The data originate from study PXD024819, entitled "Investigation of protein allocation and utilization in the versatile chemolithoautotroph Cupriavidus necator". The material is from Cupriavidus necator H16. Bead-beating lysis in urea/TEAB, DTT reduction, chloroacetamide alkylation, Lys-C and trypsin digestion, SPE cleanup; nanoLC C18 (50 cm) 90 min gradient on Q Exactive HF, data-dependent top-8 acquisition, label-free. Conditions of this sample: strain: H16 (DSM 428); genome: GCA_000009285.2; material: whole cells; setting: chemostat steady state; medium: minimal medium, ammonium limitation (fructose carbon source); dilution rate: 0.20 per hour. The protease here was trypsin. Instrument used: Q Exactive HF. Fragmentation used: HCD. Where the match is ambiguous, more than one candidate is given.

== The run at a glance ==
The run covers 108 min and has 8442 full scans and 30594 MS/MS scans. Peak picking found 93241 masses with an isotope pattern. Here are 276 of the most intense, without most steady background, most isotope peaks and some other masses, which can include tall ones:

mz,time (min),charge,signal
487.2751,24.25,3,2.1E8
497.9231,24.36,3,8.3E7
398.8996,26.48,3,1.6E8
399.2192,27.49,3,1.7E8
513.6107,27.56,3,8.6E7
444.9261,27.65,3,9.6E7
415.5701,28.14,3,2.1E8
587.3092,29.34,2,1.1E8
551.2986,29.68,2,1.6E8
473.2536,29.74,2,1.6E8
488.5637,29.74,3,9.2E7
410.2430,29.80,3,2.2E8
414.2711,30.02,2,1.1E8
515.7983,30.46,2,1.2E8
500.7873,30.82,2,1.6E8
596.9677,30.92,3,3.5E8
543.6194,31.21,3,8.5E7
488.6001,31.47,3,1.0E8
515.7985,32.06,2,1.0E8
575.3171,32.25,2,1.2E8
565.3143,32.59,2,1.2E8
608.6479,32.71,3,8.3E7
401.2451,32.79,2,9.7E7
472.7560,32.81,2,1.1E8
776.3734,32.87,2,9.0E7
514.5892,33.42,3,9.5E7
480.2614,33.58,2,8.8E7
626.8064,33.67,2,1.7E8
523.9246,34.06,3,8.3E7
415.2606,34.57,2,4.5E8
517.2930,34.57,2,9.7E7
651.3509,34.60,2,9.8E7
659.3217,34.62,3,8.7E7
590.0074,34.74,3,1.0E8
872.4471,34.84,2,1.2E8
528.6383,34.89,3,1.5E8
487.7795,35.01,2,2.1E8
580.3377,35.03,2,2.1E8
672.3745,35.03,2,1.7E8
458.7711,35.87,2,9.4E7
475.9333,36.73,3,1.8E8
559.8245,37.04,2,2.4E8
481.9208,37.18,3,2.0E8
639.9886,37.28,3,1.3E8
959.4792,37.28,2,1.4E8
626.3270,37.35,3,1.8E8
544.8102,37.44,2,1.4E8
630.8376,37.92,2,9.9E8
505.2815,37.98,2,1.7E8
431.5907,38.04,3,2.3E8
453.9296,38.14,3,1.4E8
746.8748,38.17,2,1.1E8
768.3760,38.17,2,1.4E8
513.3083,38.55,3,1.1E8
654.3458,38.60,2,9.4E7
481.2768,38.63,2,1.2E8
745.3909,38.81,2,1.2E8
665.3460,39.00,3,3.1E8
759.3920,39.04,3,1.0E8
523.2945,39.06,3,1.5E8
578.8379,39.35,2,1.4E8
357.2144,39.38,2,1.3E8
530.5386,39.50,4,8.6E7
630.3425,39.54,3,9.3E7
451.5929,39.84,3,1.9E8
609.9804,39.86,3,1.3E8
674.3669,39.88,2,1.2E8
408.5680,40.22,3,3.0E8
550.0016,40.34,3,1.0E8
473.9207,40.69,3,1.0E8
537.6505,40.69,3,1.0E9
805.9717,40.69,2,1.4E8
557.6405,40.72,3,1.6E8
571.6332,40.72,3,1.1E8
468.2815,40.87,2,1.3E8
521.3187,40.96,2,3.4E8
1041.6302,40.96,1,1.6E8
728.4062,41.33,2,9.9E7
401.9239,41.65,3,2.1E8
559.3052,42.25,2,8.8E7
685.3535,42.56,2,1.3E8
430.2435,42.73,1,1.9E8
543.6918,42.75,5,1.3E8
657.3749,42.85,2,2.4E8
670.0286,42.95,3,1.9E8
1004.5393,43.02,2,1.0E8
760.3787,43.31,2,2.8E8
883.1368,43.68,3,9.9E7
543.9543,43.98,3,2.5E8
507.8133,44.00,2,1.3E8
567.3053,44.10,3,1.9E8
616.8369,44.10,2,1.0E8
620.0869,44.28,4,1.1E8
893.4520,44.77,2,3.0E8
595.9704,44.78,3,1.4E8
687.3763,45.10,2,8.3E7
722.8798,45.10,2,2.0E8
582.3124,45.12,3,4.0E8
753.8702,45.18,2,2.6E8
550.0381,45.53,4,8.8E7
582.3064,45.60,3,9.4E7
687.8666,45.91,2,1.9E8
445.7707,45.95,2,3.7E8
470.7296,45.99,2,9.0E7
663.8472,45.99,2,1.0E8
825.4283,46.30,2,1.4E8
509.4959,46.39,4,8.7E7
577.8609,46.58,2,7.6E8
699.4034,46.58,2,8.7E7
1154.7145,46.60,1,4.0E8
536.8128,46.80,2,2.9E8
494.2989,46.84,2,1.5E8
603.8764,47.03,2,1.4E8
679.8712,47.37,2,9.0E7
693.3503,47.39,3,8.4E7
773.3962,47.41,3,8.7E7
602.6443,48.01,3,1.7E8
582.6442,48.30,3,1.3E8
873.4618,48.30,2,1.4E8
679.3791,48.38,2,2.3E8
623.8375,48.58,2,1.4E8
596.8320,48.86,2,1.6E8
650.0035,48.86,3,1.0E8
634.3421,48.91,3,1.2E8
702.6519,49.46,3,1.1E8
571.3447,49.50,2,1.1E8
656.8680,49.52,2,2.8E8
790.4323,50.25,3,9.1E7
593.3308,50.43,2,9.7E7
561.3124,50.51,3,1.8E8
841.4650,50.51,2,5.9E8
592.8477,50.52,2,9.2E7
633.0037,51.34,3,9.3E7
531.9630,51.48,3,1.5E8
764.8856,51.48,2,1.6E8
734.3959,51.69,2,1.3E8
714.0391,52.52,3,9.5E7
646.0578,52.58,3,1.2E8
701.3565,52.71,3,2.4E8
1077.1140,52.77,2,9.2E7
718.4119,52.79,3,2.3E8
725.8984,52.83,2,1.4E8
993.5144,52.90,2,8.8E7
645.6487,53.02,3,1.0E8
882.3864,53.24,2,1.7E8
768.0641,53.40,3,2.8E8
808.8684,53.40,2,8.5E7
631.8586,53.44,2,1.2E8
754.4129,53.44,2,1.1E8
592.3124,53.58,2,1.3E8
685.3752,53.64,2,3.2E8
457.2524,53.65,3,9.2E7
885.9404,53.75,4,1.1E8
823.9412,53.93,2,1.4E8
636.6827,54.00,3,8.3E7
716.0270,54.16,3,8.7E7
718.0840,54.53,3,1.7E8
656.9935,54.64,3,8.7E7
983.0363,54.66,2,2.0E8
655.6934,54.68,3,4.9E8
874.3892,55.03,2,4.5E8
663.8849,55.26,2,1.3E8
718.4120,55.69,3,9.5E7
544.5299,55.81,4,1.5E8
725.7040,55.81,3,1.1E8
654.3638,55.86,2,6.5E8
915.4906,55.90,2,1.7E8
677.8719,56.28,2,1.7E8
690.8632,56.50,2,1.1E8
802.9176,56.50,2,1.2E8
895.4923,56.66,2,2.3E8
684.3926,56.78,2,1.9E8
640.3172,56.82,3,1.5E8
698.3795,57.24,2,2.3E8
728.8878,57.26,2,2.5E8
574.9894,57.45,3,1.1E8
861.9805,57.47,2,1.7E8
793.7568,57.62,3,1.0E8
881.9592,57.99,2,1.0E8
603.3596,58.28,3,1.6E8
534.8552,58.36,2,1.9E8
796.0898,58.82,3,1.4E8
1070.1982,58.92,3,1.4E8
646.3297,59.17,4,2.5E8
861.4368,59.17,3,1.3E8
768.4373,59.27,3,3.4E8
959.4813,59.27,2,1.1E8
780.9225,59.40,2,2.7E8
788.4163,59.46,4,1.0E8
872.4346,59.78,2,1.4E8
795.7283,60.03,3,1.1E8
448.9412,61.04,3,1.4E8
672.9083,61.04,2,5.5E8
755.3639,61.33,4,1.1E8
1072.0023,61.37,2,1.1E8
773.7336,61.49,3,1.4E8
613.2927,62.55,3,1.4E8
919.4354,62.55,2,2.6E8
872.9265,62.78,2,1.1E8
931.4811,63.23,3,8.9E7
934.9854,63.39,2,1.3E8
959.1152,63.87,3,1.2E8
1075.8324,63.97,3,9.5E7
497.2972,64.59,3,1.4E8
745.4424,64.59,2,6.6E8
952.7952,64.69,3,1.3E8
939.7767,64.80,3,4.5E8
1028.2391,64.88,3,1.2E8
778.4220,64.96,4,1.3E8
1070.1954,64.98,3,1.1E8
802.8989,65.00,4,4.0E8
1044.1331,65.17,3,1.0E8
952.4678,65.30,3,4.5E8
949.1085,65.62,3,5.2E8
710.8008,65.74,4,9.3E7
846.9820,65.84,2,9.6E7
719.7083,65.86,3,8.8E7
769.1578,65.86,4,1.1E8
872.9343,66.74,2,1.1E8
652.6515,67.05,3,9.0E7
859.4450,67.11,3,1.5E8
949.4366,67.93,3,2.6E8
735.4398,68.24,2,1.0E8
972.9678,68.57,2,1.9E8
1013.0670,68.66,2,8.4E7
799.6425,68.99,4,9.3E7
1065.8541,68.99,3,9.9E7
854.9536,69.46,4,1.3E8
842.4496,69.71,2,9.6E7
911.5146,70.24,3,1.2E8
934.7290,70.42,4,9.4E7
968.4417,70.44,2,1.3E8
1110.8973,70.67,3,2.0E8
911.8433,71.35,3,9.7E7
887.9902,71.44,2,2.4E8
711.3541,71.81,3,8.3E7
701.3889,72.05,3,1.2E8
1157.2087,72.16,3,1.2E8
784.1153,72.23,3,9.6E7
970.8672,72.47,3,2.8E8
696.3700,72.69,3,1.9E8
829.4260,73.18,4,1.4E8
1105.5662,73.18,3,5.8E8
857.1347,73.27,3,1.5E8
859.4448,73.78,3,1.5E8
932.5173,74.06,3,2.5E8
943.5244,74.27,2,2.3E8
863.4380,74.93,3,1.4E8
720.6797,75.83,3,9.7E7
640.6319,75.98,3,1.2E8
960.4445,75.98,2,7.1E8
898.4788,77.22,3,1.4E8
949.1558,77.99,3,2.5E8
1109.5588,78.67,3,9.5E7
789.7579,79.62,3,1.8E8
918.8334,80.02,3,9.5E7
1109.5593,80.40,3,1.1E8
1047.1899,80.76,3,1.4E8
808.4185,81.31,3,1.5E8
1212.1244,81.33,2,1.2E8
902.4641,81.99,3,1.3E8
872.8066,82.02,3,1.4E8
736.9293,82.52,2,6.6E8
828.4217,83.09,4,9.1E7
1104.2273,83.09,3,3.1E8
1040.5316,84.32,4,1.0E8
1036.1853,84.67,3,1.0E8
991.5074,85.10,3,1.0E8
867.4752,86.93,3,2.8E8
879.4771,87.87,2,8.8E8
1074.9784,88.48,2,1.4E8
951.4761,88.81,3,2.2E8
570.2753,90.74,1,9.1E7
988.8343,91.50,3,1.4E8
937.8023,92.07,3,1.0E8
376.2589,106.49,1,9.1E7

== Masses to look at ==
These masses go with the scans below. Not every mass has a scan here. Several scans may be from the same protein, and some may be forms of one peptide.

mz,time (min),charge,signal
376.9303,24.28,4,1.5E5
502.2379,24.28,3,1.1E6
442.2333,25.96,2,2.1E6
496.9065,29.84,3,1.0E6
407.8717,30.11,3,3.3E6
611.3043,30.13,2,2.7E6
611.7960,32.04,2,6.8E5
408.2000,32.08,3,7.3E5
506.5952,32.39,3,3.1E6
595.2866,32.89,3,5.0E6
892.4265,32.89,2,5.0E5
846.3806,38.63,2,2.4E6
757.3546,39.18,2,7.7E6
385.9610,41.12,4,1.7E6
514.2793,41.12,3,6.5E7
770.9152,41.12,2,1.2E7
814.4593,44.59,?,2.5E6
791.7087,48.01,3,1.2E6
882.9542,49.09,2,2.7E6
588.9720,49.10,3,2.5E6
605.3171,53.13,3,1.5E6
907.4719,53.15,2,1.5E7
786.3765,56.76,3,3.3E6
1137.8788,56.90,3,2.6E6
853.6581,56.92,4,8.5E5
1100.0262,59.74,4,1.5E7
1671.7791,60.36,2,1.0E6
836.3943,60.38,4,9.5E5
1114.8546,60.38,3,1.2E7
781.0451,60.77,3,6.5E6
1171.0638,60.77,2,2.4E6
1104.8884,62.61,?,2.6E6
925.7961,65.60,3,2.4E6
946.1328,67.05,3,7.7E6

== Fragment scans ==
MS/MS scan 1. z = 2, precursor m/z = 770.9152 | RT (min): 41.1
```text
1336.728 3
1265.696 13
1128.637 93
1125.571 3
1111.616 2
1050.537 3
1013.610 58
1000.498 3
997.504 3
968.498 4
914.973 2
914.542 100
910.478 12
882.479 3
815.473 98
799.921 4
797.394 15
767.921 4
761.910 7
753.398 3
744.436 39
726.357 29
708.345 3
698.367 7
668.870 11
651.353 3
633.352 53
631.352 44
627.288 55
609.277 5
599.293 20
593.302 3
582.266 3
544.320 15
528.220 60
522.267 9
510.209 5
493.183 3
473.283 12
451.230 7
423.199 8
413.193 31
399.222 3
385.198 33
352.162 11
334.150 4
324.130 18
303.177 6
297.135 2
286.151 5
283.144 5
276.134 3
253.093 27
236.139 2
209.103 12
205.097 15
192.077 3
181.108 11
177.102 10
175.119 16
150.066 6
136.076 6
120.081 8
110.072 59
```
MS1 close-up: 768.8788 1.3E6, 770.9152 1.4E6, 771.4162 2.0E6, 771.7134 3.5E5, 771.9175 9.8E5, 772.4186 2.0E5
Possible sequences:
1. GFAHDVVALSAGIQR 99%
Peaks accounted for:
175.119: y1
303.177: y2
473.283: y4
544.320: y5
631.352: y6
744.436: y7
815.473: y8
914.542: y9
1013.610: y10
1128.637: y11
1265.696: y12
633.352: y12 2+
1336.728: y13
668.870: y13 2+
205.097: b2
276.134: b3
413.193: b4
528.220: b5
627.288: b6
726.357: b7
797.394: b8
910.478: b9
997.504: b10
1125.571: b12
286.151: y2-NH3
1111.616: y11-NH3
510.209: b5-H2O
609.277: b6-H2O
708.345: b7-H2O
1050.537: b11-H2O
177.102: a2
385.198: a4
599.293: a6
698.367: a7
882.479: a9
761.910: precursor-H2O 2+
181.108: int. AH-CO
209.103: int. AH
253.093: int. HD
324.130: int. AHD
352.162: int. HDV
423.199: int. AHDV
451.230: int. HDVV
110.072: immonium H
120.081: immonium F

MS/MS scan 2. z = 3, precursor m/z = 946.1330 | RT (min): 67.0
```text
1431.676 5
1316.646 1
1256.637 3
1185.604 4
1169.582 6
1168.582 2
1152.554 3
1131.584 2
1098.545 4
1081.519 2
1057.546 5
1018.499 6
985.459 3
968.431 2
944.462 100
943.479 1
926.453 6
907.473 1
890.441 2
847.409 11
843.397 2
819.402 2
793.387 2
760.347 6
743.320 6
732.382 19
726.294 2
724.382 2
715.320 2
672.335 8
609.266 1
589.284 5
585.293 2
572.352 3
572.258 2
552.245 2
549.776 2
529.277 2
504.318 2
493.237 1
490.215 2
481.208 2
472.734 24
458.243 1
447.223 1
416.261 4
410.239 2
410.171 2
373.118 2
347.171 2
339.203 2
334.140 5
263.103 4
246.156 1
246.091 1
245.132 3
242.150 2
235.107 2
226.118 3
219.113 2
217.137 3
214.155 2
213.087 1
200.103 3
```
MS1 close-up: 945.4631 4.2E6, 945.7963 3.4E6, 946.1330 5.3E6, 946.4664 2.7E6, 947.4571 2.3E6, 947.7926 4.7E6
Possible sequences:
1. LMMNVGNPQLAFDFAQIPN[+0.9840]C[+57.0215]GVGLAR isolated at M+2 90%
Peaks accounted for:
246.156: y2
416.261: y4
572.352: y6
732.382: y7
847.409: y8
944.462: y9
472.734: y9 2+
1057.546: y10
529.277: y10 2+
1185.604: y11
1256.637: y12
245.132: b2
490.215: b4
589.284: b5
760.347: b7
985.459: b9
1098.545: b10
1169.582: b11
1316.646: b12
1431.676: b13
1168.582: y11-NH3
572.258: b5-NH3
743.320: b7-NH3
968.431: b9-NH3
1081.519: b10-NH3
1152.554: b11-NH3
217.137: a2
200.103: int. AQ
213.087: int. PN[+0.9840]
214.155: int. QL-CO
219.113: int. AF
226.118: int. PQ
235.107: int. FD-CO
242.150: int. QL
246.091: int. MN
263.103: int. FD
334.140: int. AFD
339.203: int. PQL
347.171: int. FAQ
373.118: int. PN[+0.9840]C[+57.0215]
410.171: int. FDF
410.239: int. PQLA
447.223: int. LAFD
481.208: int. AFDF
672.335: int. PQLAFD

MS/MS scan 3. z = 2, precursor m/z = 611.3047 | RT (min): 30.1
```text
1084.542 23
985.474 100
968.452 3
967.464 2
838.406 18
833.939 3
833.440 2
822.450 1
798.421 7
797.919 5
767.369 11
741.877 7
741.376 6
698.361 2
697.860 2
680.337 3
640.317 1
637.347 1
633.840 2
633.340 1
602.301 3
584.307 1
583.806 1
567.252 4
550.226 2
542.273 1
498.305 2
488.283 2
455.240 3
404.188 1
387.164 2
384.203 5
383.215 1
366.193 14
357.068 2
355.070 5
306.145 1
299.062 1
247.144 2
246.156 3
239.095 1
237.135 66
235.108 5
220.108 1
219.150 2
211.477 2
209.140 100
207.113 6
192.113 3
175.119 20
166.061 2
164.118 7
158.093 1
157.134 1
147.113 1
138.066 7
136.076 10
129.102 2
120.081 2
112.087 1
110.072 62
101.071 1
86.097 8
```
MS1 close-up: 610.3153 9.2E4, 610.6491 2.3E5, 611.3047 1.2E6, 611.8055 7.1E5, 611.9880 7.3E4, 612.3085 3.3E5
Possible sequences:
1. HVFASLYNDR 99%
Peaks accounted for:
175.119: y1
404.188: y3
567.252: y4
680.337: y5
767.369: y6
838.406: y7
985.474: y8
1084.542: y9
237.135: b2
384.203: b3
455.240: b4
542.273: b5
158.093: y1-NH3
387.164: y3-NH3
550.226: y4-NH3
967.464: y8-H2O
968.452: y8-NH3
366.193: b3-H2O
637.347: b6-H2O
209.140: a2
602.301: precursor-H2O 2+
219.150: int. VF-CO
247.144: int. VF
306.145: int. FAS
86.097: immonium L/I
110.072: immonium H
112.087: immonium R-NH3
120.081: immonium F
136.076: immonium Y

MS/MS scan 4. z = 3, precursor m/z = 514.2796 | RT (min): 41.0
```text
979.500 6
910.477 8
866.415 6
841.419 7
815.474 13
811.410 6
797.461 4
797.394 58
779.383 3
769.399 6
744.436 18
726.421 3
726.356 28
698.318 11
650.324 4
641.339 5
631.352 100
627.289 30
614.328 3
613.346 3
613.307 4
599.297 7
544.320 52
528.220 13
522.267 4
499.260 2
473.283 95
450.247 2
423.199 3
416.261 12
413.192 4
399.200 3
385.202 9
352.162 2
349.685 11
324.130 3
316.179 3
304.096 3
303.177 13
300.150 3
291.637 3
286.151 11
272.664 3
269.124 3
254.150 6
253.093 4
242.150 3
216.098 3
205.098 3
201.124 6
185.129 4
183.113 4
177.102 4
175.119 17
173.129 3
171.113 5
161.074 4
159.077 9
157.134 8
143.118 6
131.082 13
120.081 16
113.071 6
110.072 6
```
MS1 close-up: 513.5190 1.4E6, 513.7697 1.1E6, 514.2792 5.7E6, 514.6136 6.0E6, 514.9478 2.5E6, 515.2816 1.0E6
Same neutral mass as scan 1, in a different charge state and at about the same time. Recurring here: that scan's b9, y1, y2, y4, y5, y6, y7 and y8.
Possible sequences:
1. GFAHDVVALSAGIQR 99%
Peaks accounted for:
175.119: y1
303.177: y2
416.261: y3
473.283: y4
544.320: y5
272.664: y5 2+
631.352: y6
316.179: y6 2+
744.436: y7
815.474: y8
205.098: b2
413.192: b4
528.220: b5
627.289: b6
726.356: b7
797.394: b8
399.200: b8 2+
910.477: b9
499.260: b10 2+
286.151: y2-NH3
613.346: y6-H2O
614.328: y6-NH3
726.421: y7-H2O
797.461: y8-H2O
779.383: b8-H2O
979.500: b10-H2O
177.102: a2
599.297: a6
769.399: a8
131.082: int. SA-CO
143.118: int. VA-CO
157.134: int. AL-CO
159.077: int. SA
171.113: int. VA
173.129: int. LS-CO
183.113: int. LS-H2O
185.129: int. AL
201.124: int. LS
216.098: int. SAG
242.150: int. IQ
253.093: int. HD
324.130: int. AHD
352.162: int. HDV
423.199: int. AHDV
110.072: immonium H
120.081: immonium F

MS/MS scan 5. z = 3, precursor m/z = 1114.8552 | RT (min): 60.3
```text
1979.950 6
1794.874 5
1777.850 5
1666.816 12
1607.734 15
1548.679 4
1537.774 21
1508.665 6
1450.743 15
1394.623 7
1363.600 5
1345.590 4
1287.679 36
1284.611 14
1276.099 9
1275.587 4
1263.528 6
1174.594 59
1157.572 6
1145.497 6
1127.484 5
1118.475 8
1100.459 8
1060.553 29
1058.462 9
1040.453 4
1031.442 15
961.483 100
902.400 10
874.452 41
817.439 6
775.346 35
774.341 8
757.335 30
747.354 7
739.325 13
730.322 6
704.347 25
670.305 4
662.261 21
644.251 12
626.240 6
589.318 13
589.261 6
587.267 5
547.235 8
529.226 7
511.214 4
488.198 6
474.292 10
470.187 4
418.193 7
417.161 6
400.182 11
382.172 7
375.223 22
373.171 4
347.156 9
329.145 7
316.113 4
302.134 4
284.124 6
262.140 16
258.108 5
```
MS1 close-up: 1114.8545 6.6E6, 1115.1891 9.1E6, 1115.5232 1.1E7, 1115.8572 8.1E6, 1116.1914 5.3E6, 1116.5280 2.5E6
Possible sequences:
1. SSATAEDLPDASFAGQQESYLNVSGIDDVLDK 99%
Peaks accounted for:
262.140: y2
375.223: y3
474.292: y4
589.318: y5
704.347: y6
874.452: y8
961.483: y9
1060.553: y10
1174.594: y11
1287.679: y12
1450.743: y13
1537.774: y14
1666.816: y15
1794.874: y16
1979.950: y18
1284.611: y24 2+
347.156: b4
418.193: b5
547.235: b6
662.261: b7
775.346: b8
1058.462: b11
1145.497: b12
1363.600: b14
1548.679: b16
1157.572: y11-NH3
1777.850: y16-NH3
1276.099: y24-NH3 2+
329.145: b4-H2O
400.182: b5-H2O
529.226: b6-H2O
644.251: b7-H2O
757.335: b8-H2O
1040.453: b11-H2O
1127.484: b12-H2O
1345.590: b14-H2O
747.354: a8
258.108: int. QE
284.124: int. PDA
302.134: int. TAE
316.113: int. AED
373.171: int. ATAE
417.161: int. TAED
589.261: int. PDASFA

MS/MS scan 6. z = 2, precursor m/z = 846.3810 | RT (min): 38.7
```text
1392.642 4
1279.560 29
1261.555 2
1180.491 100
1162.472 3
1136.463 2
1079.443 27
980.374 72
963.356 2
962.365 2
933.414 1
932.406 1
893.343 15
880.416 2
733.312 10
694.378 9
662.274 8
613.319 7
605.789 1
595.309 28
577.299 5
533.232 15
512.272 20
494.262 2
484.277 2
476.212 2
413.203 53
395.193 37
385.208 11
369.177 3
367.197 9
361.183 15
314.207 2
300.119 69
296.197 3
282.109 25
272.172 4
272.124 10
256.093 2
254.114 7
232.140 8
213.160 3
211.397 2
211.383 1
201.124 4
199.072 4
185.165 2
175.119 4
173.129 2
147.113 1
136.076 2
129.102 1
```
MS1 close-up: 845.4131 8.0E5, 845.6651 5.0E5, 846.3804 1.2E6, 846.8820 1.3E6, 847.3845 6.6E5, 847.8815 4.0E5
Possible sequences:
1. [+26.0157]-DGTLVTVSC[+57.0215]AEGDEGR 85%
Peaks accounted for:
175.119: y1
232.140: y2
361.183: y3
476.212: y4
533.232: y5
662.274: y6
733.312: y7
893.343: y8
980.374: y9
1079.443: y10
1180.491: y11
1279.560: y12
1392.642: y13
199.072: b2
300.119: b3
413.203: b4
512.272: b5
613.319: b6
962.365: y9-H2O
963.356: y9-NH3
1162.472: y11-H2O
1261.555: y12-H2O
282.109: b3-H2O
395.193: b4-H2O
494.262: b5-H2O
595.309: b6-H2O
694.378: b7-H2O
272.124: a3
385.208: a4
484.277: a5
173.129: int. VT-CO
185.165: int. LV-CO
201.124: int. VT
213.160: int. LV
296.197: int. TLV-H2O
314.207: int. TLV

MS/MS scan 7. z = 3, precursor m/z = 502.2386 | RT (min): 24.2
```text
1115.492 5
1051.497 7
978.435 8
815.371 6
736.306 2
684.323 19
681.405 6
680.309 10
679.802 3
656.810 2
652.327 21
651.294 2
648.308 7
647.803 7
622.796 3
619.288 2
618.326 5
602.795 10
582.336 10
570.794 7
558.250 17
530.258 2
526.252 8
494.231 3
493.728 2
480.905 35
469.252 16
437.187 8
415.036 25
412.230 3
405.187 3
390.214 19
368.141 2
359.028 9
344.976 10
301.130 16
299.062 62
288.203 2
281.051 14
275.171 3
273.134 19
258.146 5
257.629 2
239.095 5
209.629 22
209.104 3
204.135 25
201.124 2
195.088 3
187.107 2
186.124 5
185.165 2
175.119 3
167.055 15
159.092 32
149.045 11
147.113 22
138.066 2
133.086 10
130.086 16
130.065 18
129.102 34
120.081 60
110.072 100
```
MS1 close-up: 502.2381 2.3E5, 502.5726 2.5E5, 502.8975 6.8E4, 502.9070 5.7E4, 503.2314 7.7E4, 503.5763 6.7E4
Possible sequences:
1. HYGRPM[+15.9949]DIEWGK 99%
Peaks accounted for:
147.113: y1
204.135: y2
390.214: y3
602.795: y10 2+
684.323: y11 2+
301.130: b2
257.629: b4 2+
437.187: b7 2+
493.728: b8 2+
1115.492: b9
558.250: b9 2+
651.294: b10 2+
679.802: b11 2+
129.102: y1-H2O
130.086: y1-NH3
186.124: y2-H2O
187.107: y2-NH3
570.794: y10-CH4SO 2+
652.327: y11-CH4SO 2+
1051.497: b9-CH4SO
273.134: a2
480.905: precursor-CH4SO 3+
110.072: immonium H
159.092: immonium W
494.231: b8 2+ isotope

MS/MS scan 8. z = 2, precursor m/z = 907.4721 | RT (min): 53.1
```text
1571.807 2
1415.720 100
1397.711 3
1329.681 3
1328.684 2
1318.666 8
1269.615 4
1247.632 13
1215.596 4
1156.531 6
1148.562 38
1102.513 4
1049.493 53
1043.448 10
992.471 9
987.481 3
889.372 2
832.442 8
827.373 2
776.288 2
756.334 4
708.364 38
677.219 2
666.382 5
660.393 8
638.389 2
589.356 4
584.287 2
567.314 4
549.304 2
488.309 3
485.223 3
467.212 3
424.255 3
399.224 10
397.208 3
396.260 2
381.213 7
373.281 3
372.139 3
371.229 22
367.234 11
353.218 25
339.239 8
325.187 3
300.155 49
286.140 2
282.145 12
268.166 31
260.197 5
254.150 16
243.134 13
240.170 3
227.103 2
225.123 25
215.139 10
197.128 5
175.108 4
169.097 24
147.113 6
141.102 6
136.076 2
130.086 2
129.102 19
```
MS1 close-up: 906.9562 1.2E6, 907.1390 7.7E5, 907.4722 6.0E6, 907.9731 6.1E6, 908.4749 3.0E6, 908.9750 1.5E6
Possible sequences:
1. ELGVPAVVGC[+57.0215]GDATDILK 99%
Peaks accounted for:
147.113: y1
260.197: y2
373.281: y3
488.309: y4
589.356: y5
660.393: y6
832.442: y8
992.471: y9
1049.493: y10
1148.562: y11
1247.632: y12
1318.666: y13
1415.720: y14
708.364: y14 2+
1571.807: y16
243.134: b2
300.155: b3
399.224: b4
567.314: b6
666.382: b7
129.102: y1-H2O
130.086: y1-NH3
1397.711: y14-H2O
225.123: b2-H2O
282.145: b3-H2O
381.213: b4-H2O
549.304: b6-H2O
215.139: a2
371.229: a4
638.389: a7
141.102: int. PA-CO
169.097: int. PA
197.128: int. VP
254.150: int. GVP
268.166: int. VPA
325.187: int. GVPA
367.234: int. LGVP
424.255: int. PAVVG
584.287: int. PAVVGC[+57.0215]

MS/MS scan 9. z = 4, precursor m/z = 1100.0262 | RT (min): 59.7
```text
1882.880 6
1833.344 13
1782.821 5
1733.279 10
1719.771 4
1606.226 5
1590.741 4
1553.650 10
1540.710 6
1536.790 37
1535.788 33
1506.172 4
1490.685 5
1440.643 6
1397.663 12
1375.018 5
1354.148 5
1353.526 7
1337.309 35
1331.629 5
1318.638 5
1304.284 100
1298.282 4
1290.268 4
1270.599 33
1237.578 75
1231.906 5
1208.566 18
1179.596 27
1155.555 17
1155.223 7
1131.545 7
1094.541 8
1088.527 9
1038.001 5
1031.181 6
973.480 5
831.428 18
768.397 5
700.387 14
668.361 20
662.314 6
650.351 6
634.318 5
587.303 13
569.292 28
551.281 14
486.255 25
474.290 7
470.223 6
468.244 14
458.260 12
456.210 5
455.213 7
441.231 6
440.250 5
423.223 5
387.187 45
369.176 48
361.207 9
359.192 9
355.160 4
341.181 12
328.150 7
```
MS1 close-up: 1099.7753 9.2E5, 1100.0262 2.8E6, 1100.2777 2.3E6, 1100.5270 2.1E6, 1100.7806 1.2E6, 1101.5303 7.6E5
Possible sequences:
1. DGTLVTVSC[+57.0215]AEGDEGRIYDGLLETEVTEVQRGDMPEIDVK isolated at M+1 90%
Peaks accounted for:
361.207: y3
474.290: y4
700.387: y6
831.428: y7
973.480: y17 2+
1038.001: y18 2+
1094.541: y19 2+
1179.596: y21 2+
1318.638: y23 2+
1031.181: y27 3+
1088.527: y29 3+
1131.545: y30 3+
1155.223: y31 3+
1208.566: y32 3+
1237.578: y33 3+
1270.599: y34 3+
1304.284: y35 3+
1337.309: y36 3+
387.187: b4
486.255: b5
587.303: b6
369.176: b4-H2O
468.244: b5-H2O
569.292: b6-H2O
668.361: b7-H2O
359.192: a4
458.260: a5
455.213: int. PEID
1155.555: y31 3+ isotope

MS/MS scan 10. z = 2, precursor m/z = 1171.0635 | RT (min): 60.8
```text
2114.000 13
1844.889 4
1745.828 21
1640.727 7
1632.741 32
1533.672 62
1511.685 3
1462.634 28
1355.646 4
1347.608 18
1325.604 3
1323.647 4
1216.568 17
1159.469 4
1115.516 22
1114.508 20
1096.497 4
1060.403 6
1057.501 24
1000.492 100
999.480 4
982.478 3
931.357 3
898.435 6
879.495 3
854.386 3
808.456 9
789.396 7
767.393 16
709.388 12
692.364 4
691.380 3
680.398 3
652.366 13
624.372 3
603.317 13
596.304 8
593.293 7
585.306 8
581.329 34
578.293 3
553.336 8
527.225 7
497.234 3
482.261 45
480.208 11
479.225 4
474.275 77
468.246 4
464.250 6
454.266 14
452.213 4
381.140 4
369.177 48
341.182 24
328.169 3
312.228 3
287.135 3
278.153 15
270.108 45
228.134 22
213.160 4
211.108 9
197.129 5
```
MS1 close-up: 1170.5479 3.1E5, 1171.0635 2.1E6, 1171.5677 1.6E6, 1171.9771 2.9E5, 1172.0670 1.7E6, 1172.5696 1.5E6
Possible sequences:
1. VQPGDVLVADMTDPNWEPVMK 99%
Peaks accounted for:
278.153: y2
474.275: y4
603.317: y5
789.396: y6
1000.492: y8
1115.516: y9
1216.568: y10
1347.608: y11
1462.634: y12
1533.672: y13
1632.741: y14
1745.828: y15
1844.889: y16
2114.000: y19
1057.501: y19 2+
228.134: b2
497.234: b5
596.304: b6
709.388: b7
808.456: b8
879.495: b9
585.306: y5-H2O
982.478: y8-H2O
211.108: b2-NH3
479.225: b5-H2O
480.208: b5-NH3
578.293: b6-H2O
691.380: b7-H2O
692.364: b7-NH3
197.129: int. PV
213.160: int. VL
270.108: int. PGD
312.228: int. VLV
328.169: int. PVM
369.177: int. PGDV
482.261: int. PGDVL
527.225: int. PNWE
581.329: int. PGDVLV

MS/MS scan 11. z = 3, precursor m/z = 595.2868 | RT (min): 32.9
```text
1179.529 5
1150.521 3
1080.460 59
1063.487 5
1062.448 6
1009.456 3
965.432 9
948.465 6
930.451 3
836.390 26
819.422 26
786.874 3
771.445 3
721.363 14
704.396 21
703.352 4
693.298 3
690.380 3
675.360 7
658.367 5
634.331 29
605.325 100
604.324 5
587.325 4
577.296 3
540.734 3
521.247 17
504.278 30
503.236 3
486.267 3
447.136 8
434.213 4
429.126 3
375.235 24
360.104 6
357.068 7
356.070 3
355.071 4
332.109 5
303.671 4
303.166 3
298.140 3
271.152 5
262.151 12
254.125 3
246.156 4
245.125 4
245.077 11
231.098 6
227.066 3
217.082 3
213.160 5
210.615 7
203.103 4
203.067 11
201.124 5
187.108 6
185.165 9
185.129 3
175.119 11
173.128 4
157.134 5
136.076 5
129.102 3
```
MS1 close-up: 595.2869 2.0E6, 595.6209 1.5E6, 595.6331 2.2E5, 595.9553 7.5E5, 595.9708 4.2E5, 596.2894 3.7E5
Possible sequences:
1. NRYSISDEDVTELSR 98%
Peaks accounted for:
175.119: y1
262.151: y2
375.235: y3
504.278: y4
605.325: y5
303.166: y5 2+
704.396: y6
819.422: y7
948.465: y8
1063.487: y9
1150.521: y10
271.152: b2
434.213: b3
521.247: b4
634.331: b5
721.363: b6
836.390: b7
965.432: b8
1080.460: b9
540.734: b9 2+
1179.529: b10
245.125: y2-NH3
486.267: y4-H2O
930.451: y8-H2O
254.125: b2-NH3
503.236: b4-H2O
703.352: b6-H2O
1062.448: b9-H2O
173.128: int. SI-CO
201.124: int. SI
203.067: int. SD
203.103: int. TE-CO
217.082: int. DE-CO
227.066: int. DE-H2O
231.098: int. TE
245.077: int. DE
332.109: int. SDE
360.104: int. DED
447.136: int. SDED
136.076: immonium Y

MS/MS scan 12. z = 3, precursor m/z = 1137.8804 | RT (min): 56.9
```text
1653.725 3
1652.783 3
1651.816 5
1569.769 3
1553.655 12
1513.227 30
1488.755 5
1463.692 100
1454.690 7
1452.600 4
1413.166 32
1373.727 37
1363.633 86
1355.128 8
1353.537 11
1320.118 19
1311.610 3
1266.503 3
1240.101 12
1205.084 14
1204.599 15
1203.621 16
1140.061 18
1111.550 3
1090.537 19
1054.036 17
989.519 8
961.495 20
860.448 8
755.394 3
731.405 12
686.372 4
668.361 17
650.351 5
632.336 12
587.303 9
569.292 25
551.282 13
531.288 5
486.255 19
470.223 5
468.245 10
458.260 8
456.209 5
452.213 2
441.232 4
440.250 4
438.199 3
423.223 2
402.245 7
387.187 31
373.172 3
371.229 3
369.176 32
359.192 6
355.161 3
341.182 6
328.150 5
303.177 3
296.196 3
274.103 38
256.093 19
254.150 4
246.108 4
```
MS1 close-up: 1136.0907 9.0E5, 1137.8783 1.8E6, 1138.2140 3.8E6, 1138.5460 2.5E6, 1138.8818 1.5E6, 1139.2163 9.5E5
Possible sequences:
1. DGTLVTVSC[+57.0215]AEGDEGRIYDGLLETEVTEVQR 99%
Peaks accounted for:
303.177: y2
402.245: y3
531.288: y4
632.336: y5
731.405: y6
860.448: y7
961.495: y8
1090.537: y9
1203.621: y10
1373.727: y12
1488.755: y13
1651.816: y14
989.519: y17 2+
1054.036: y18 2+
1111.550: y19 2+
1140.061: y20 2+
1240.101: y22 2+
1320.118: y23 2+
1363.633: y24 2+
1413.166: y25 2+
1463.692: y26 2+
1513.227: y27 2+
1569.769: y28 2+
274.103: b3
387.187: b4
486.255: b5
587.303: b6
686.372: b7
1311.610: y23-NH3 2+
1355.128: y24-NH3 2+
1454.690: y26-H2O 2+
256.093: b3-H2O
369.176: b4-H2O
468.245: b5-H2O
569.292: b6-H2O
668.361: b7-H2O
755.394: b8-H2O
246.108: a3
359.192: a4
458.260: a5
371.229: int. GTLV

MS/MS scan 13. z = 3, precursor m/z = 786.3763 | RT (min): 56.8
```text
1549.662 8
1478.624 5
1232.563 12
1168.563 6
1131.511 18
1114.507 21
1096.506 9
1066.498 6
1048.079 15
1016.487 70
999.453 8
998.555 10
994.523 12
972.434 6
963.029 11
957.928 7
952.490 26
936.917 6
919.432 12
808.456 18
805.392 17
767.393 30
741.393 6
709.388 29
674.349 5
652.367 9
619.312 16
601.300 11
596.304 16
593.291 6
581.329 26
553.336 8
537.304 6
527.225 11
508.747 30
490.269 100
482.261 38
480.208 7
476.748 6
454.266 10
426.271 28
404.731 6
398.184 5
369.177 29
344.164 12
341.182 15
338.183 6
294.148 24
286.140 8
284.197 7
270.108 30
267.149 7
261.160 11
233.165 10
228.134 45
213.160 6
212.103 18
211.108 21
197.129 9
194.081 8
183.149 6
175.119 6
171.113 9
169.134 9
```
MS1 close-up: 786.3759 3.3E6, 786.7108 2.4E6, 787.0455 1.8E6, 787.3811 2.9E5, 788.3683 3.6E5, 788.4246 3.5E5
Compared with scan 10, this peptide measures about 15.99 Da heavier. The peaks in common include that scan's b2, b6, b7 and b8. Moved by the same mass: scan 10's y2 to 294.148, y4 to 490.269, y5 to 619.312, y6 to 805.392, y8 to 1016.487.
Possible sequences:
1. VQPGDVLVADMTDPNWEPVM[+15.9949]K 99%
Peaks accounted for:
294.148: y2
490.269: y4
619.312: y5
805.392: y6
919.432: y7
1016.487: y8
508.747: y8 2+
1131.511: y9
1232.563: y10
1478.624: y12
1549.662: y13
228.134: b2
596.304: b6
709.388: b7
808.456: b8
994.523: b10
426.271: y4-CH4SO
601.300: y5-H2O
741.393: y6-CH4SO
952.490: y8-CH4SO
999.453: y8-NH3
476.748: y8-CH4SO 2+
1168.563: y10-CH4SO
211.108: b2-NH3
480.208: b5-NH3
169.134: int. PV-CO
171.113: int. VA
197.129: int. PV
212.103: int. PN
213.160: int. VL
270.108: int. PGD
284.197: int. LVA
286.140: int. VAD
344.164: int. PVM[+15.9949]
369.177: int. PGDV
398.184: int. PNW
482.261: int. PGDVL
527.225: int. PNWE
581.329: int. PGDVLV

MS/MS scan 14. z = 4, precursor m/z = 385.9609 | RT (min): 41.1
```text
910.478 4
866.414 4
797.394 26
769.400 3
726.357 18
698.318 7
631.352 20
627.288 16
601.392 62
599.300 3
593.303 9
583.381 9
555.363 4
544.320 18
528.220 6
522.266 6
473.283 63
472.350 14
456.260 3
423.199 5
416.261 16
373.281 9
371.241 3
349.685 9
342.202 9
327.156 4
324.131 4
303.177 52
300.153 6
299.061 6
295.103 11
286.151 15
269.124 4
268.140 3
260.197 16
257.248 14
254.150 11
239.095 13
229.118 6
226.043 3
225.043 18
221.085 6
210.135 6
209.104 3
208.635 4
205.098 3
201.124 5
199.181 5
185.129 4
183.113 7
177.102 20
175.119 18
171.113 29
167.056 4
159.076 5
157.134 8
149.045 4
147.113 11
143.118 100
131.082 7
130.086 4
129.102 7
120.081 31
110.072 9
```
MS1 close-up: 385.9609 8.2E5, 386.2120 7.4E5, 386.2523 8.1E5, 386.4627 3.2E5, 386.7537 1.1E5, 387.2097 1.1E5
The same neutral mass as scan 1, at another charge and at about the same time. Recurring here: scan 1's b7, b8, b9, y1, y2, y4, y5 and y6.
Possible sequences:
1. GFAHDVVALSAGIQR 99%
Peaks accounted for:
175.119: y1
303.177: y2
416.261: y3
208.635: y3 2+
473.283: y4
544.320: y5
631.352: y6
205.098: b2
528.220: b5
627.288: b6
726.357: b7
797.394: b8
910.478: b9
286.151: y2-NH3
456.260: y4-NH3
177.102: a2
769.400: a8
131.082: int. SA-CO
157.134: int. AL-CO
159.076: int. SA
183.113: int. LS-H2O
185.129: int. AL
201.124: int. LS
209.104: int. AH
324.131: int. AHD
423.199: int. AHDV
110.072: immonium H
120.081: immonium F
Likely also present: GLEVILK, charge 2, m/z 386.25; its peaks: y1 147.113, b2 171.113, y2 260.197, b3 300.153, y3 373.281, y4 472.350, y5 601.392

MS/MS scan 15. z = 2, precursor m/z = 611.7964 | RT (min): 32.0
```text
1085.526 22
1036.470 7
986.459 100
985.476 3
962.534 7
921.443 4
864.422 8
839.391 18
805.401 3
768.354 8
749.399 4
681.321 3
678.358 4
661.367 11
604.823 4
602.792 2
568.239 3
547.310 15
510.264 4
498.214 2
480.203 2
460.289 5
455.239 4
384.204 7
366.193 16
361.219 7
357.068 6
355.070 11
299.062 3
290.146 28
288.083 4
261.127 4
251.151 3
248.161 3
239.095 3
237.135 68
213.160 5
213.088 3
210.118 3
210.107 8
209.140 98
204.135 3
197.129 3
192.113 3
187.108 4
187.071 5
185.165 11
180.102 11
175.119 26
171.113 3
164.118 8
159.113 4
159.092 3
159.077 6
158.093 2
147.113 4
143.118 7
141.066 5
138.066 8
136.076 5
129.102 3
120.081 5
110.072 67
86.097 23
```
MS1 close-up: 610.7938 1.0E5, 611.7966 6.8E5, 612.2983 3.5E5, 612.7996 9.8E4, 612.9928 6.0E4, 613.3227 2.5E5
Relative to scan 3, this peptide measures about 0.98 Da heavier. Shared peaks include scan 3's b2, b3, b4 and y1. Shifted by that mass: that scan's y4 to 568.239, y5 to 681.321, y6 to 768.354, y7 to 839.391, y8 to 986.459.
Possible sequences:
1. HVFASLYN[+0.9840]DR 95%
Peaks accounted for:
175.119: y1
290.146: y2
568.239: y4
681.321: y5
768.354: y6
839.391: y7
986.459: y8
1085.526: y9
237.135: b2
384.204: b3
455.239: b4
158.093: y1-NH3
366.193: b3-H2O
209.140: a2
602.792: precursor-H2O 2+
141.066: int. AS-H2O
159.077: int. AS
86.097: immonium L/I
110.072: immonium H
120.081: immonium F
136.076: immonium Y

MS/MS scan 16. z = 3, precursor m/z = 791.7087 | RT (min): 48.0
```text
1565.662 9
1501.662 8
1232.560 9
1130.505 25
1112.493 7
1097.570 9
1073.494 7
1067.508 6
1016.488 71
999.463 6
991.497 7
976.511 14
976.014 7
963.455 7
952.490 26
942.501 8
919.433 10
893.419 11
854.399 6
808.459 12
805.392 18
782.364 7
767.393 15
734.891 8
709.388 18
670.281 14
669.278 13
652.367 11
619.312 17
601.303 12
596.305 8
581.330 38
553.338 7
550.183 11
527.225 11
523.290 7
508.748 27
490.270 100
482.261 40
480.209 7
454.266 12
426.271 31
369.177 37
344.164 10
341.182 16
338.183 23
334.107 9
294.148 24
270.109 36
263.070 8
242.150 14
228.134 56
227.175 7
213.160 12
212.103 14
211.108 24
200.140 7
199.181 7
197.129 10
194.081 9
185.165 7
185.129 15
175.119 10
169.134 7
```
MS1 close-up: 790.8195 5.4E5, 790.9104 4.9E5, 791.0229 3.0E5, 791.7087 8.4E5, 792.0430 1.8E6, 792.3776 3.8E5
Compared with scan 13, this peptide measures about 16.00 Da heavier. Recurring here: that scan's y2, y4, y5, y6, y7, y8, y8 2+ and y10. Shifted by that mass: scan 13's y13 to 1565.662.
Possible sequences:
1. VQPGDVLVADM[+15.9949]TDPNWEPVM[+15.9949]K 99%
Peaks accounted for:
294.148: y2
490.270: y4
619.312: y5
805.392: y6
919.433: y7
1016.488: y8
508.748: y8 2+
1232.560: y10
1565.662: y13
1073.494: y19 2+
228.134: b2
596.305: b6
709.388: b7
808.459: b8
426.271: y4-CH4SO
601.303: y5-H2O
952.490: y8-CH4SO
999.463: y8-NH3
1501.662: y13-CH4SO
211.108: b2-NH3
480.209: b5-NH3
976.511: b10-H2O
200.140: a2
169.134: int. PV-CO
185.165: int. VL-CO
197.129: int. PV
212.103: int. PN
213.160: int. VL
263.070: int. DM[+15.9949]
270.109: int. PGD
334.107: int. ADM[+15.9949]
344.164: int. PVM[+15.9949]
369.177: int. PGDV
482.261: int. PGDVL
527.225: int. PNWE
581.330: int. PGDVLV

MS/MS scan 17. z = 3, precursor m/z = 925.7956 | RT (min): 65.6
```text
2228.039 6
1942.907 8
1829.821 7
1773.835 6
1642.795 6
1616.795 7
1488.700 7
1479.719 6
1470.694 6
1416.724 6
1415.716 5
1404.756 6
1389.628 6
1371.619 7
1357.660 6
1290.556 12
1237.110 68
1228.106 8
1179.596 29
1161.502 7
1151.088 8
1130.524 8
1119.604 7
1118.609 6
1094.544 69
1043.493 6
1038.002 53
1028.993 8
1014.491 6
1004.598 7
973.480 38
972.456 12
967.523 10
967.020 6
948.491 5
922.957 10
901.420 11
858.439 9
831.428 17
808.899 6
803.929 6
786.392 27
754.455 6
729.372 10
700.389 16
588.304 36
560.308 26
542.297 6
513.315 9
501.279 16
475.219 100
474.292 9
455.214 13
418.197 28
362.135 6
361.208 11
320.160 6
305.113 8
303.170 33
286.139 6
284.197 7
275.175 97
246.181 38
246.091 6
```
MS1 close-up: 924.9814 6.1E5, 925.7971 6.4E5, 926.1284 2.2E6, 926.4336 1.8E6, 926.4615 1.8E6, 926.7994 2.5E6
Possible sequences:
1. [+26.0157]-IYDGLLETEVTEVQRGDMPEIDVK 80%
Peaks accounted for:
246.181: y2
361.208: y3
474.292: y4
700.389: y6
831.428: y7
808.899: y14 2+
858.439: y15 2+
922.957: y16 2+
973.480: y17 2+
1038.002: y18 2+
1094.544: y19 2+
1151.088: y20 2+
1179.596: y21 2+
1237.110: y22 2+
303.170: b2
418.197: b3
475.219: b4
588.304: b5
1616.795: b14
1028.993: y18-H2O 2+
1228.106: y22-H2O 2+
275.175: a2
560.308: a5
284.197: int. GLL
286.139: int. DGL
455.214: int. PEID

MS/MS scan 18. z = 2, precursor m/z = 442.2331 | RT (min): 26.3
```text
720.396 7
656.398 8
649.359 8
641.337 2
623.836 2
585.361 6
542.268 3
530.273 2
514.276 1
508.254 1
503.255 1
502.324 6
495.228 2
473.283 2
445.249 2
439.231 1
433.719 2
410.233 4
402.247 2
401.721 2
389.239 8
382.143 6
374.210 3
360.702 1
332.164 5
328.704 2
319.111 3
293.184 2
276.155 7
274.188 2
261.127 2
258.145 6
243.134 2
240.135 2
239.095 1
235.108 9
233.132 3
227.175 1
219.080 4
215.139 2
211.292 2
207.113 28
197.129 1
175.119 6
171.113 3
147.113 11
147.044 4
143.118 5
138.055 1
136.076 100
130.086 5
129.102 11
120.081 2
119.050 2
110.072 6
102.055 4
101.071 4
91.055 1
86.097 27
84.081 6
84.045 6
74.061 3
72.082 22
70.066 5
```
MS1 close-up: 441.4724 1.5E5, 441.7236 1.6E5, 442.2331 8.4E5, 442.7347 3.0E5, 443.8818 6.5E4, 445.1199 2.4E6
Possible sequences:
1. YAM[+15.9949]IIEK 99%
Peaks accounted for:
147.113: y1
276.155: y2
389.239: y3
502.324: y4
649.359: y5
720.396: y6
360.702: y6 2+
235.108: b2
382.143: b3
495.228: b4
129.102: y1-H2O
130.086: y1-NH3
258.145: y2-H2O
585.361: y5-CH4SO
656.398: y6-CH4SO
328.704: y6-CH4SO 2+
207.113: a2
410.233: precursor-CH4SO 2+
433.719: precursor-NH3 2+
215.139: int. IE-CO
219.080: int. AM[+15.9949]
227.175: int. II
233.132: int. M[+15.9949]I-CO
243.134: int. IE
261.127: int. M[+15.9949]I
332.164: int. AM[+15.9949]I
374.210: int. M[+15.9949]II
445.249: int. AM[+15.9949]II
503.255: int. M[+15.9949]IIE
84.045: immonium E-H2O
84.081: immonium K-NH3
86.097: immonium L/I
102.055: immonium E
136.076: immonium Y

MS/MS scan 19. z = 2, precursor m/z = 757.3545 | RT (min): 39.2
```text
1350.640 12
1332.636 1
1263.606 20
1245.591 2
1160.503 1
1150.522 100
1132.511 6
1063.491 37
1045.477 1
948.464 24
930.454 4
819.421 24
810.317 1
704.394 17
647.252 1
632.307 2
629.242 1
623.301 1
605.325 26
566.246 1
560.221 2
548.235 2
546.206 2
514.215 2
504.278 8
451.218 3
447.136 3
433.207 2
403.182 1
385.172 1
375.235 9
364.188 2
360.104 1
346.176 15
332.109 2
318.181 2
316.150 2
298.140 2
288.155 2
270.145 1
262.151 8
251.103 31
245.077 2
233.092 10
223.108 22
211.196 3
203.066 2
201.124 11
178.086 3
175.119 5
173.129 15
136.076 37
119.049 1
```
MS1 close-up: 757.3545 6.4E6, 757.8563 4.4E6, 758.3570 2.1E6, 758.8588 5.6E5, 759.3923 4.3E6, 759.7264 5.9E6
Compared with scan 11, this peptide measures about 270.14 Da lighter. The peaks in common include that scan's y3, y4, y5, y6, y7, y8, y9 and y10. Shifted by that mass: scan 11's b4 to 251.103 (b2 here), b5 to 364.188 (b3 here), b6 to 451.218 (b4 here), b7 to 566.246 (b5 here), b9 to 810.317 (b7 here).
Possible sequences:
1. YSISDEDVTELSR 99%
Peaks accounted for:
175.119: y1
262.151: y2
375.235: y3
504.278: y4
605.325: y5
704.394: y6
819.421: y7
948.464: y8
1063.491: y9
1150.522: y10
1263.606: y11
632.307: y11 2+
1350.640: y12
251.103: b2
364.188: b3
451.218: b4
566.246: b5
810.317: b7
930.454: y8-H2O
1045.477: y9-H2O
1132.511: y10-H2O
1245.591: y11-H2O
623.301: y11-H2O 2+
1332.636: y12-H2O
233.092: b2-H2O
346.176: b3-H2O
433.207: b4-H2O
548.235: b5-H2O
223.108: a2
173.129: int. SI-CO
201.124: int. SI
203.066: int. SD
245.077: int. DE
270.145: int. SIS-H2O
288.155: int. SIS
298.140: int. ISD-H2O
316.150: int. ISD
332.109: int. SDE
360.104: int. DED
403.182: int. SISD
447.136: int. SDED
136.076: immonium Y

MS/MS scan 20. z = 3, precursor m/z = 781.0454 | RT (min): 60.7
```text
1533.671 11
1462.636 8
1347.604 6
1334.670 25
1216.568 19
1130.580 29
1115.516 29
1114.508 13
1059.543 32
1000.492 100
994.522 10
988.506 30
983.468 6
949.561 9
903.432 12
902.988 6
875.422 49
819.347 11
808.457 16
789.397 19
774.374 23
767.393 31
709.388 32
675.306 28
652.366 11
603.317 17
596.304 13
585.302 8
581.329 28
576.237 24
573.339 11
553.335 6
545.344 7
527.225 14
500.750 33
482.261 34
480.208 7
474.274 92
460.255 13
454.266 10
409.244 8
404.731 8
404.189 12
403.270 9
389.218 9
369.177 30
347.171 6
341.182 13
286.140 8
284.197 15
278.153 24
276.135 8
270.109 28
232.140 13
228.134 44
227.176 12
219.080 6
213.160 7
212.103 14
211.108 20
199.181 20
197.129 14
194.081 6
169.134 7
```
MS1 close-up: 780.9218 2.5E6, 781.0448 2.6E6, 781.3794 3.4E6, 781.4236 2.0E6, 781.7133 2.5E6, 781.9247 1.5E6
The same neutral mass as scan 10, in a different charge state and at about the same time. The peaks in common include that scan's y5, y6, y8, y9, y10, y11, y12 and y13.
Possible sequences:
1. VQPGDVLVADMTDPNWEPVMK 99%
Peaks accounted for:
278.153: y2
474.274: y4
603.317: y5
789.397: y6
903.432: y7
1000.492: y8
500.750: y8 2+
1115.516: y9
1216.568: y10
1347.604: y11
1462.636: y12
1533.671: y13
228.134: b2
596.304: b6
709.388: b7
808.457: b8
994.522: b10
585.302: y5-H2O
983.468: y8-NH3
211.108: b2-NH3
480.208: b5-NH3
169.134: int. PV-CO
197.129: int. PV
212.103: int. PN
213.160: int. VL
270.109: int. PGD
286.140: int. VAD
369.177: int. PGDV
482.261: int. PGDVL
527.225: int. PNWE
581.329: int. PGDVLV
Likely also present: ILGFAALTVVGDGDGR, charge 2, m/z 780.92; its peaks: b2 227.176, y2 232.140, b3 284.197, y4 404.189, b6 573.339, y6 576.237, y7 675.306, y8 774.374, y9 875.422, y10 988.506, y11 1059.543, y12 1130.580, y14 1334.670

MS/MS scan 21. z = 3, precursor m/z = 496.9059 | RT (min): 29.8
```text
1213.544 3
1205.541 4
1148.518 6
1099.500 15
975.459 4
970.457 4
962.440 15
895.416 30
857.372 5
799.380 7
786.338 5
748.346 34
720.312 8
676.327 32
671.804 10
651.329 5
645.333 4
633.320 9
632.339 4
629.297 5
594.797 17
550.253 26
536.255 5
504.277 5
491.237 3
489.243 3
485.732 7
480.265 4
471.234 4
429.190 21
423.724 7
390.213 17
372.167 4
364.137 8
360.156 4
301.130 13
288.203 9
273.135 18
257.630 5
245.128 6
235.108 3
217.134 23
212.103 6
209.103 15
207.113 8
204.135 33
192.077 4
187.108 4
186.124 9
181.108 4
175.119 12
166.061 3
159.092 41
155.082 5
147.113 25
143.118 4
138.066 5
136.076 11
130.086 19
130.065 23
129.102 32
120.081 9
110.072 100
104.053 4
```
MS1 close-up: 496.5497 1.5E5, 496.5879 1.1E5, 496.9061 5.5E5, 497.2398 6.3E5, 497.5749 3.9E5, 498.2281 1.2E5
Relative to scan 7, this peptide measures about 16.00 Da lighter. The peaks in common include scan 7's b2, b4 2+, y1, y2 and y3. Moved by the same mass, divided by the ion's charge: that scan's b7 2+ to 429.190, b8 2+ to 485.732, b9 to 1099.500, b9 2+ to 550.253, b11 2+ to 671.804.
Possible sequences:
1. HYGRPMDIEWGK 99%
Peaks accounted for:
147.113: y1
204.135: y2
390.213: y3
632.339: y5
975.459: y8
594.797: y10 2+
676.327: y11 2+
301.130: b2
257.630: b4 2+
857.372: b7
429.190: b7 2+
970.457: b8
485.732: b8 2+
1099.500: b9
550.253: b9 2+
671.804: b11 2+
129.102: y1-H2O
130.086: y1-NH3
186.124: y2-H2O
187.108: y2-NH3
273.135: a2
360.156: int. MDI
104.053: immonium M
110.072: immonium H
136.076: immonium Y
159.092: immonium W

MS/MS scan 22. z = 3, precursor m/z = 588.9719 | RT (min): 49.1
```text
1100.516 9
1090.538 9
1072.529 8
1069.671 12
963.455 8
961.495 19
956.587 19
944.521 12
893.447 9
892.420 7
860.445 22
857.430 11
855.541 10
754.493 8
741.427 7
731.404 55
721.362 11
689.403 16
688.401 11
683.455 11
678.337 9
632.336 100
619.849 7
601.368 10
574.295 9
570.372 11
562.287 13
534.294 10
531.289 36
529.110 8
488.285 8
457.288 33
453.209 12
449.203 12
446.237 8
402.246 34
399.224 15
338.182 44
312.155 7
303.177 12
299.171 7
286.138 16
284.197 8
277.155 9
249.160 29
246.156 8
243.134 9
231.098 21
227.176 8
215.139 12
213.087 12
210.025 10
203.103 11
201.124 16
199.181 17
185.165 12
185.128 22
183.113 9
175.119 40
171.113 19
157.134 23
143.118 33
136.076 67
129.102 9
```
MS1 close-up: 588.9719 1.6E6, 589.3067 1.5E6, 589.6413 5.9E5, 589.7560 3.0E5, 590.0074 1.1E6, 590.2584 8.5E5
Compared with scan 12, the neutral mass is about 1646.73 Da lighter. The peaks in common include scan 12's y2, y3, y4, y5, y6, y7, y8 and y9.
Possible sequences:
1. IYDGLLETEVTEVQR 99%
Peaks accounted for:
175.119: y1
303.177: y2
402.246: y3
531.289: y4
632.336: y5
731.404: y6
860.445: y7
961.495: y8
1090.538: y9
277.155: b2
449.203: b4
562.287: b5
1072.529: y9-H2O
249.160: a2
534.294: a5
183.113: int. VT-H2O
199.181: int. LL-CO
201.124: int. VT
203.103: int. ET-CO
213.087: int. ET-H2O
215.139: int. LE-CO
227.176: int. LL
231.098: int. ET
243.134: int. LE
284.197: int. GLL
286.138: int. DGL
399.224: int. DGLL
136.076: immonium Y
Likely also present: AVQADIVITTALIPGRK, charge 3, m/z 589.36; its peaks: b2 171.113, b3 299.171, y4 457.288, y5 570.372, y6 683.455, y7 754.493, y8 855.541, y9 956.587, y10 1069.671

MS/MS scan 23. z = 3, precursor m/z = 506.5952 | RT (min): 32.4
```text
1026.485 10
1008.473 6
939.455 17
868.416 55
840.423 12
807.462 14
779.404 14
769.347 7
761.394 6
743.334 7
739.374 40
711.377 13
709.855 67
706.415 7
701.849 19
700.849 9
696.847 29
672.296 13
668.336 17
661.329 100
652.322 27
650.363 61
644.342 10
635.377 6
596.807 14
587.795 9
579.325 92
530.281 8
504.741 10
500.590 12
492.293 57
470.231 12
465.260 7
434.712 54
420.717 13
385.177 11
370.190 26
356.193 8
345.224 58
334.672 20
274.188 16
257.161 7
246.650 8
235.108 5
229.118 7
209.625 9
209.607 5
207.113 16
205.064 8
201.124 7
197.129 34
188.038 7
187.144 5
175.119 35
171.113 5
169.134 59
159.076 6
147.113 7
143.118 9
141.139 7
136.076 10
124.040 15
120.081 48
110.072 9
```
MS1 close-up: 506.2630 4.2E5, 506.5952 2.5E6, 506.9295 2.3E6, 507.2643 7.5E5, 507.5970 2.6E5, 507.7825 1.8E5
Possible sequences:
1. [+26.0157]-VAEREGAEASFAVR 60%
Peaks accounted for:
175.119: y1
274.188: y2
345.224: y3
492.293: y4
246.650: y4 2+
579.325: y5
650.363: y6
779.404: y7
596.807: y11 2+
661.329: y12 2+
696.847: y13 2+
197.129: b2
668.336: b6
334.672: b6 2+
739.374: b7
370.190: b7 2+
868.416: b8
434.712: b8 2+
939.455: b9
470.231: b9 2+
1026.485: b10
257.161: y2-NH3
761.394: y7-H2O
652.322: y12-H2O 2+
1008.473: b10-H2O
504.741: b10-H2O 2+
169.134: a2
711.377: a7
840.423: a8
500.590: precursor-H2O 3+
143.118: int. AV-CO
159.076: int. AS
171.113: int. AV
207.113: int. SF-CO
235.108: int. SF
120.081: immonium F

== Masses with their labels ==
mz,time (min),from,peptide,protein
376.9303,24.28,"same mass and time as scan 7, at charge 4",HYGRPM[+15.9949]DIEWGK,ppsA
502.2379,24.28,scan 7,HYGRPM[+15.9949]DIEWGK,ppsA
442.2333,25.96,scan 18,YAM[+15.9949]IIEK,ppsA
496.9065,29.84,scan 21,HYGRPMDIEWGK,ppsA
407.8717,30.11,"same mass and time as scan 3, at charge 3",HVFASLYNDR,ppsA
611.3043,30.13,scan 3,HVFASLYNDR,ppsA
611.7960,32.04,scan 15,HVFASLYN[+0.9840]DR,ppsA
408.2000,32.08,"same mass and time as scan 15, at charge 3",HVFASLYN[+0.9840]DR,ppsA
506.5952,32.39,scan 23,[+26.0157]-VAEREGAEASFAVR (uncertain),"ppsA, if the peptide is right"
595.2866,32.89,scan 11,NRYSISDEDVTELSR,ppsA
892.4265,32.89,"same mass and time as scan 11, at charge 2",NRYSISDEDVTELSR,ppsA
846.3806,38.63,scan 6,[+26.0157]-DGTLVTVSC[+57.0215]AEGDEGR,ppsA
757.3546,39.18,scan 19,YSISDEDVTELSR,ppsA
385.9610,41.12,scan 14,GFAHDVVALSAGIQR,ppsA
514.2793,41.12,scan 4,GFAHDVVALSAGIQR,ppsA
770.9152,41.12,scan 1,GFAHDVVALSAGIQR,ppsA
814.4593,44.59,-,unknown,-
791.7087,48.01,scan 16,VQPGDVLVADM[+15.9949]TDPNWEPVM[+15.9949]K,ppsA
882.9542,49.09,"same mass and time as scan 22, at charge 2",IYDGLLETEVTEVQR,ppsA
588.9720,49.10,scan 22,IYDGLLETEVTEVQR,ppsA
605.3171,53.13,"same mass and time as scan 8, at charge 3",ELGVPAVVGC[+57.0215]GDATDILK,ppsA
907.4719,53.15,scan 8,ELGVPAVVGC[+57.0215]GDATDILK,ppsA
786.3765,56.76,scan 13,VQPGDVLVADMTDPNWEPVM[+15.9949]K,ppsA
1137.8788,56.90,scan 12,DGTLVTVSC[+57.0215]AEGDEGRIYDGLLETEVTEVQR,ppsA
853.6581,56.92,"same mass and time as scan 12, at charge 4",DGTLVTVSC[+57.0215]AEGDEGRIYDGLLETEVTEVQR,ppsA
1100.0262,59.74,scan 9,DGTLVTVSC[+57.0215]AEGDEGRIYDGLLETEVTEVQRGDMPEIDVK isolated at M+1,ppsA
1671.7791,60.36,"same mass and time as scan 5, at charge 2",SSATAEDLPDASFAGQQESYLNVSGIDDVLDK,ppsA
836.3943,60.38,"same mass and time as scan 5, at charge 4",SSATAEDLPDASFAGQQESYLNVSGIDDVLDK,ppsA
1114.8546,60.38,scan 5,SSATAEDLPDASFAGQQESYLNVSGIDDVLDK,ppsA
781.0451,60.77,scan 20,VQPGDVLVADMTDPNWEPVMK,ppsA
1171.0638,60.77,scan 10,VQPGDVLVADMTDPNWEPVMK,ppsA
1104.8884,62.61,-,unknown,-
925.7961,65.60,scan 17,[+26.0157]-IYDGLLETEVTEVQRGDMPEIDVK (uncertain),"ppsA, if the peptide is right"
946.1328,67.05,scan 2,LMMNVGNPQLAFDFAQIPN[+0.9840]C[+57.0215]GVGLAR isolated at M+2,ppsA

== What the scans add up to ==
- Scans 1, 2, 3, 4, 5, 6, 7, 8, 9, 10, 11, 12, 13, 14, 15, 16, 18, 19, 20, 21 and 22: 14 peptides of Phosphoenolpyruvate synthase (ppsA, Q0KA33). These scans cover residues 130-161, 164-173, 182-196, 291-324, 389-409 and 431-514 of its 794 residues. Scans 17 and 23 may belong here too.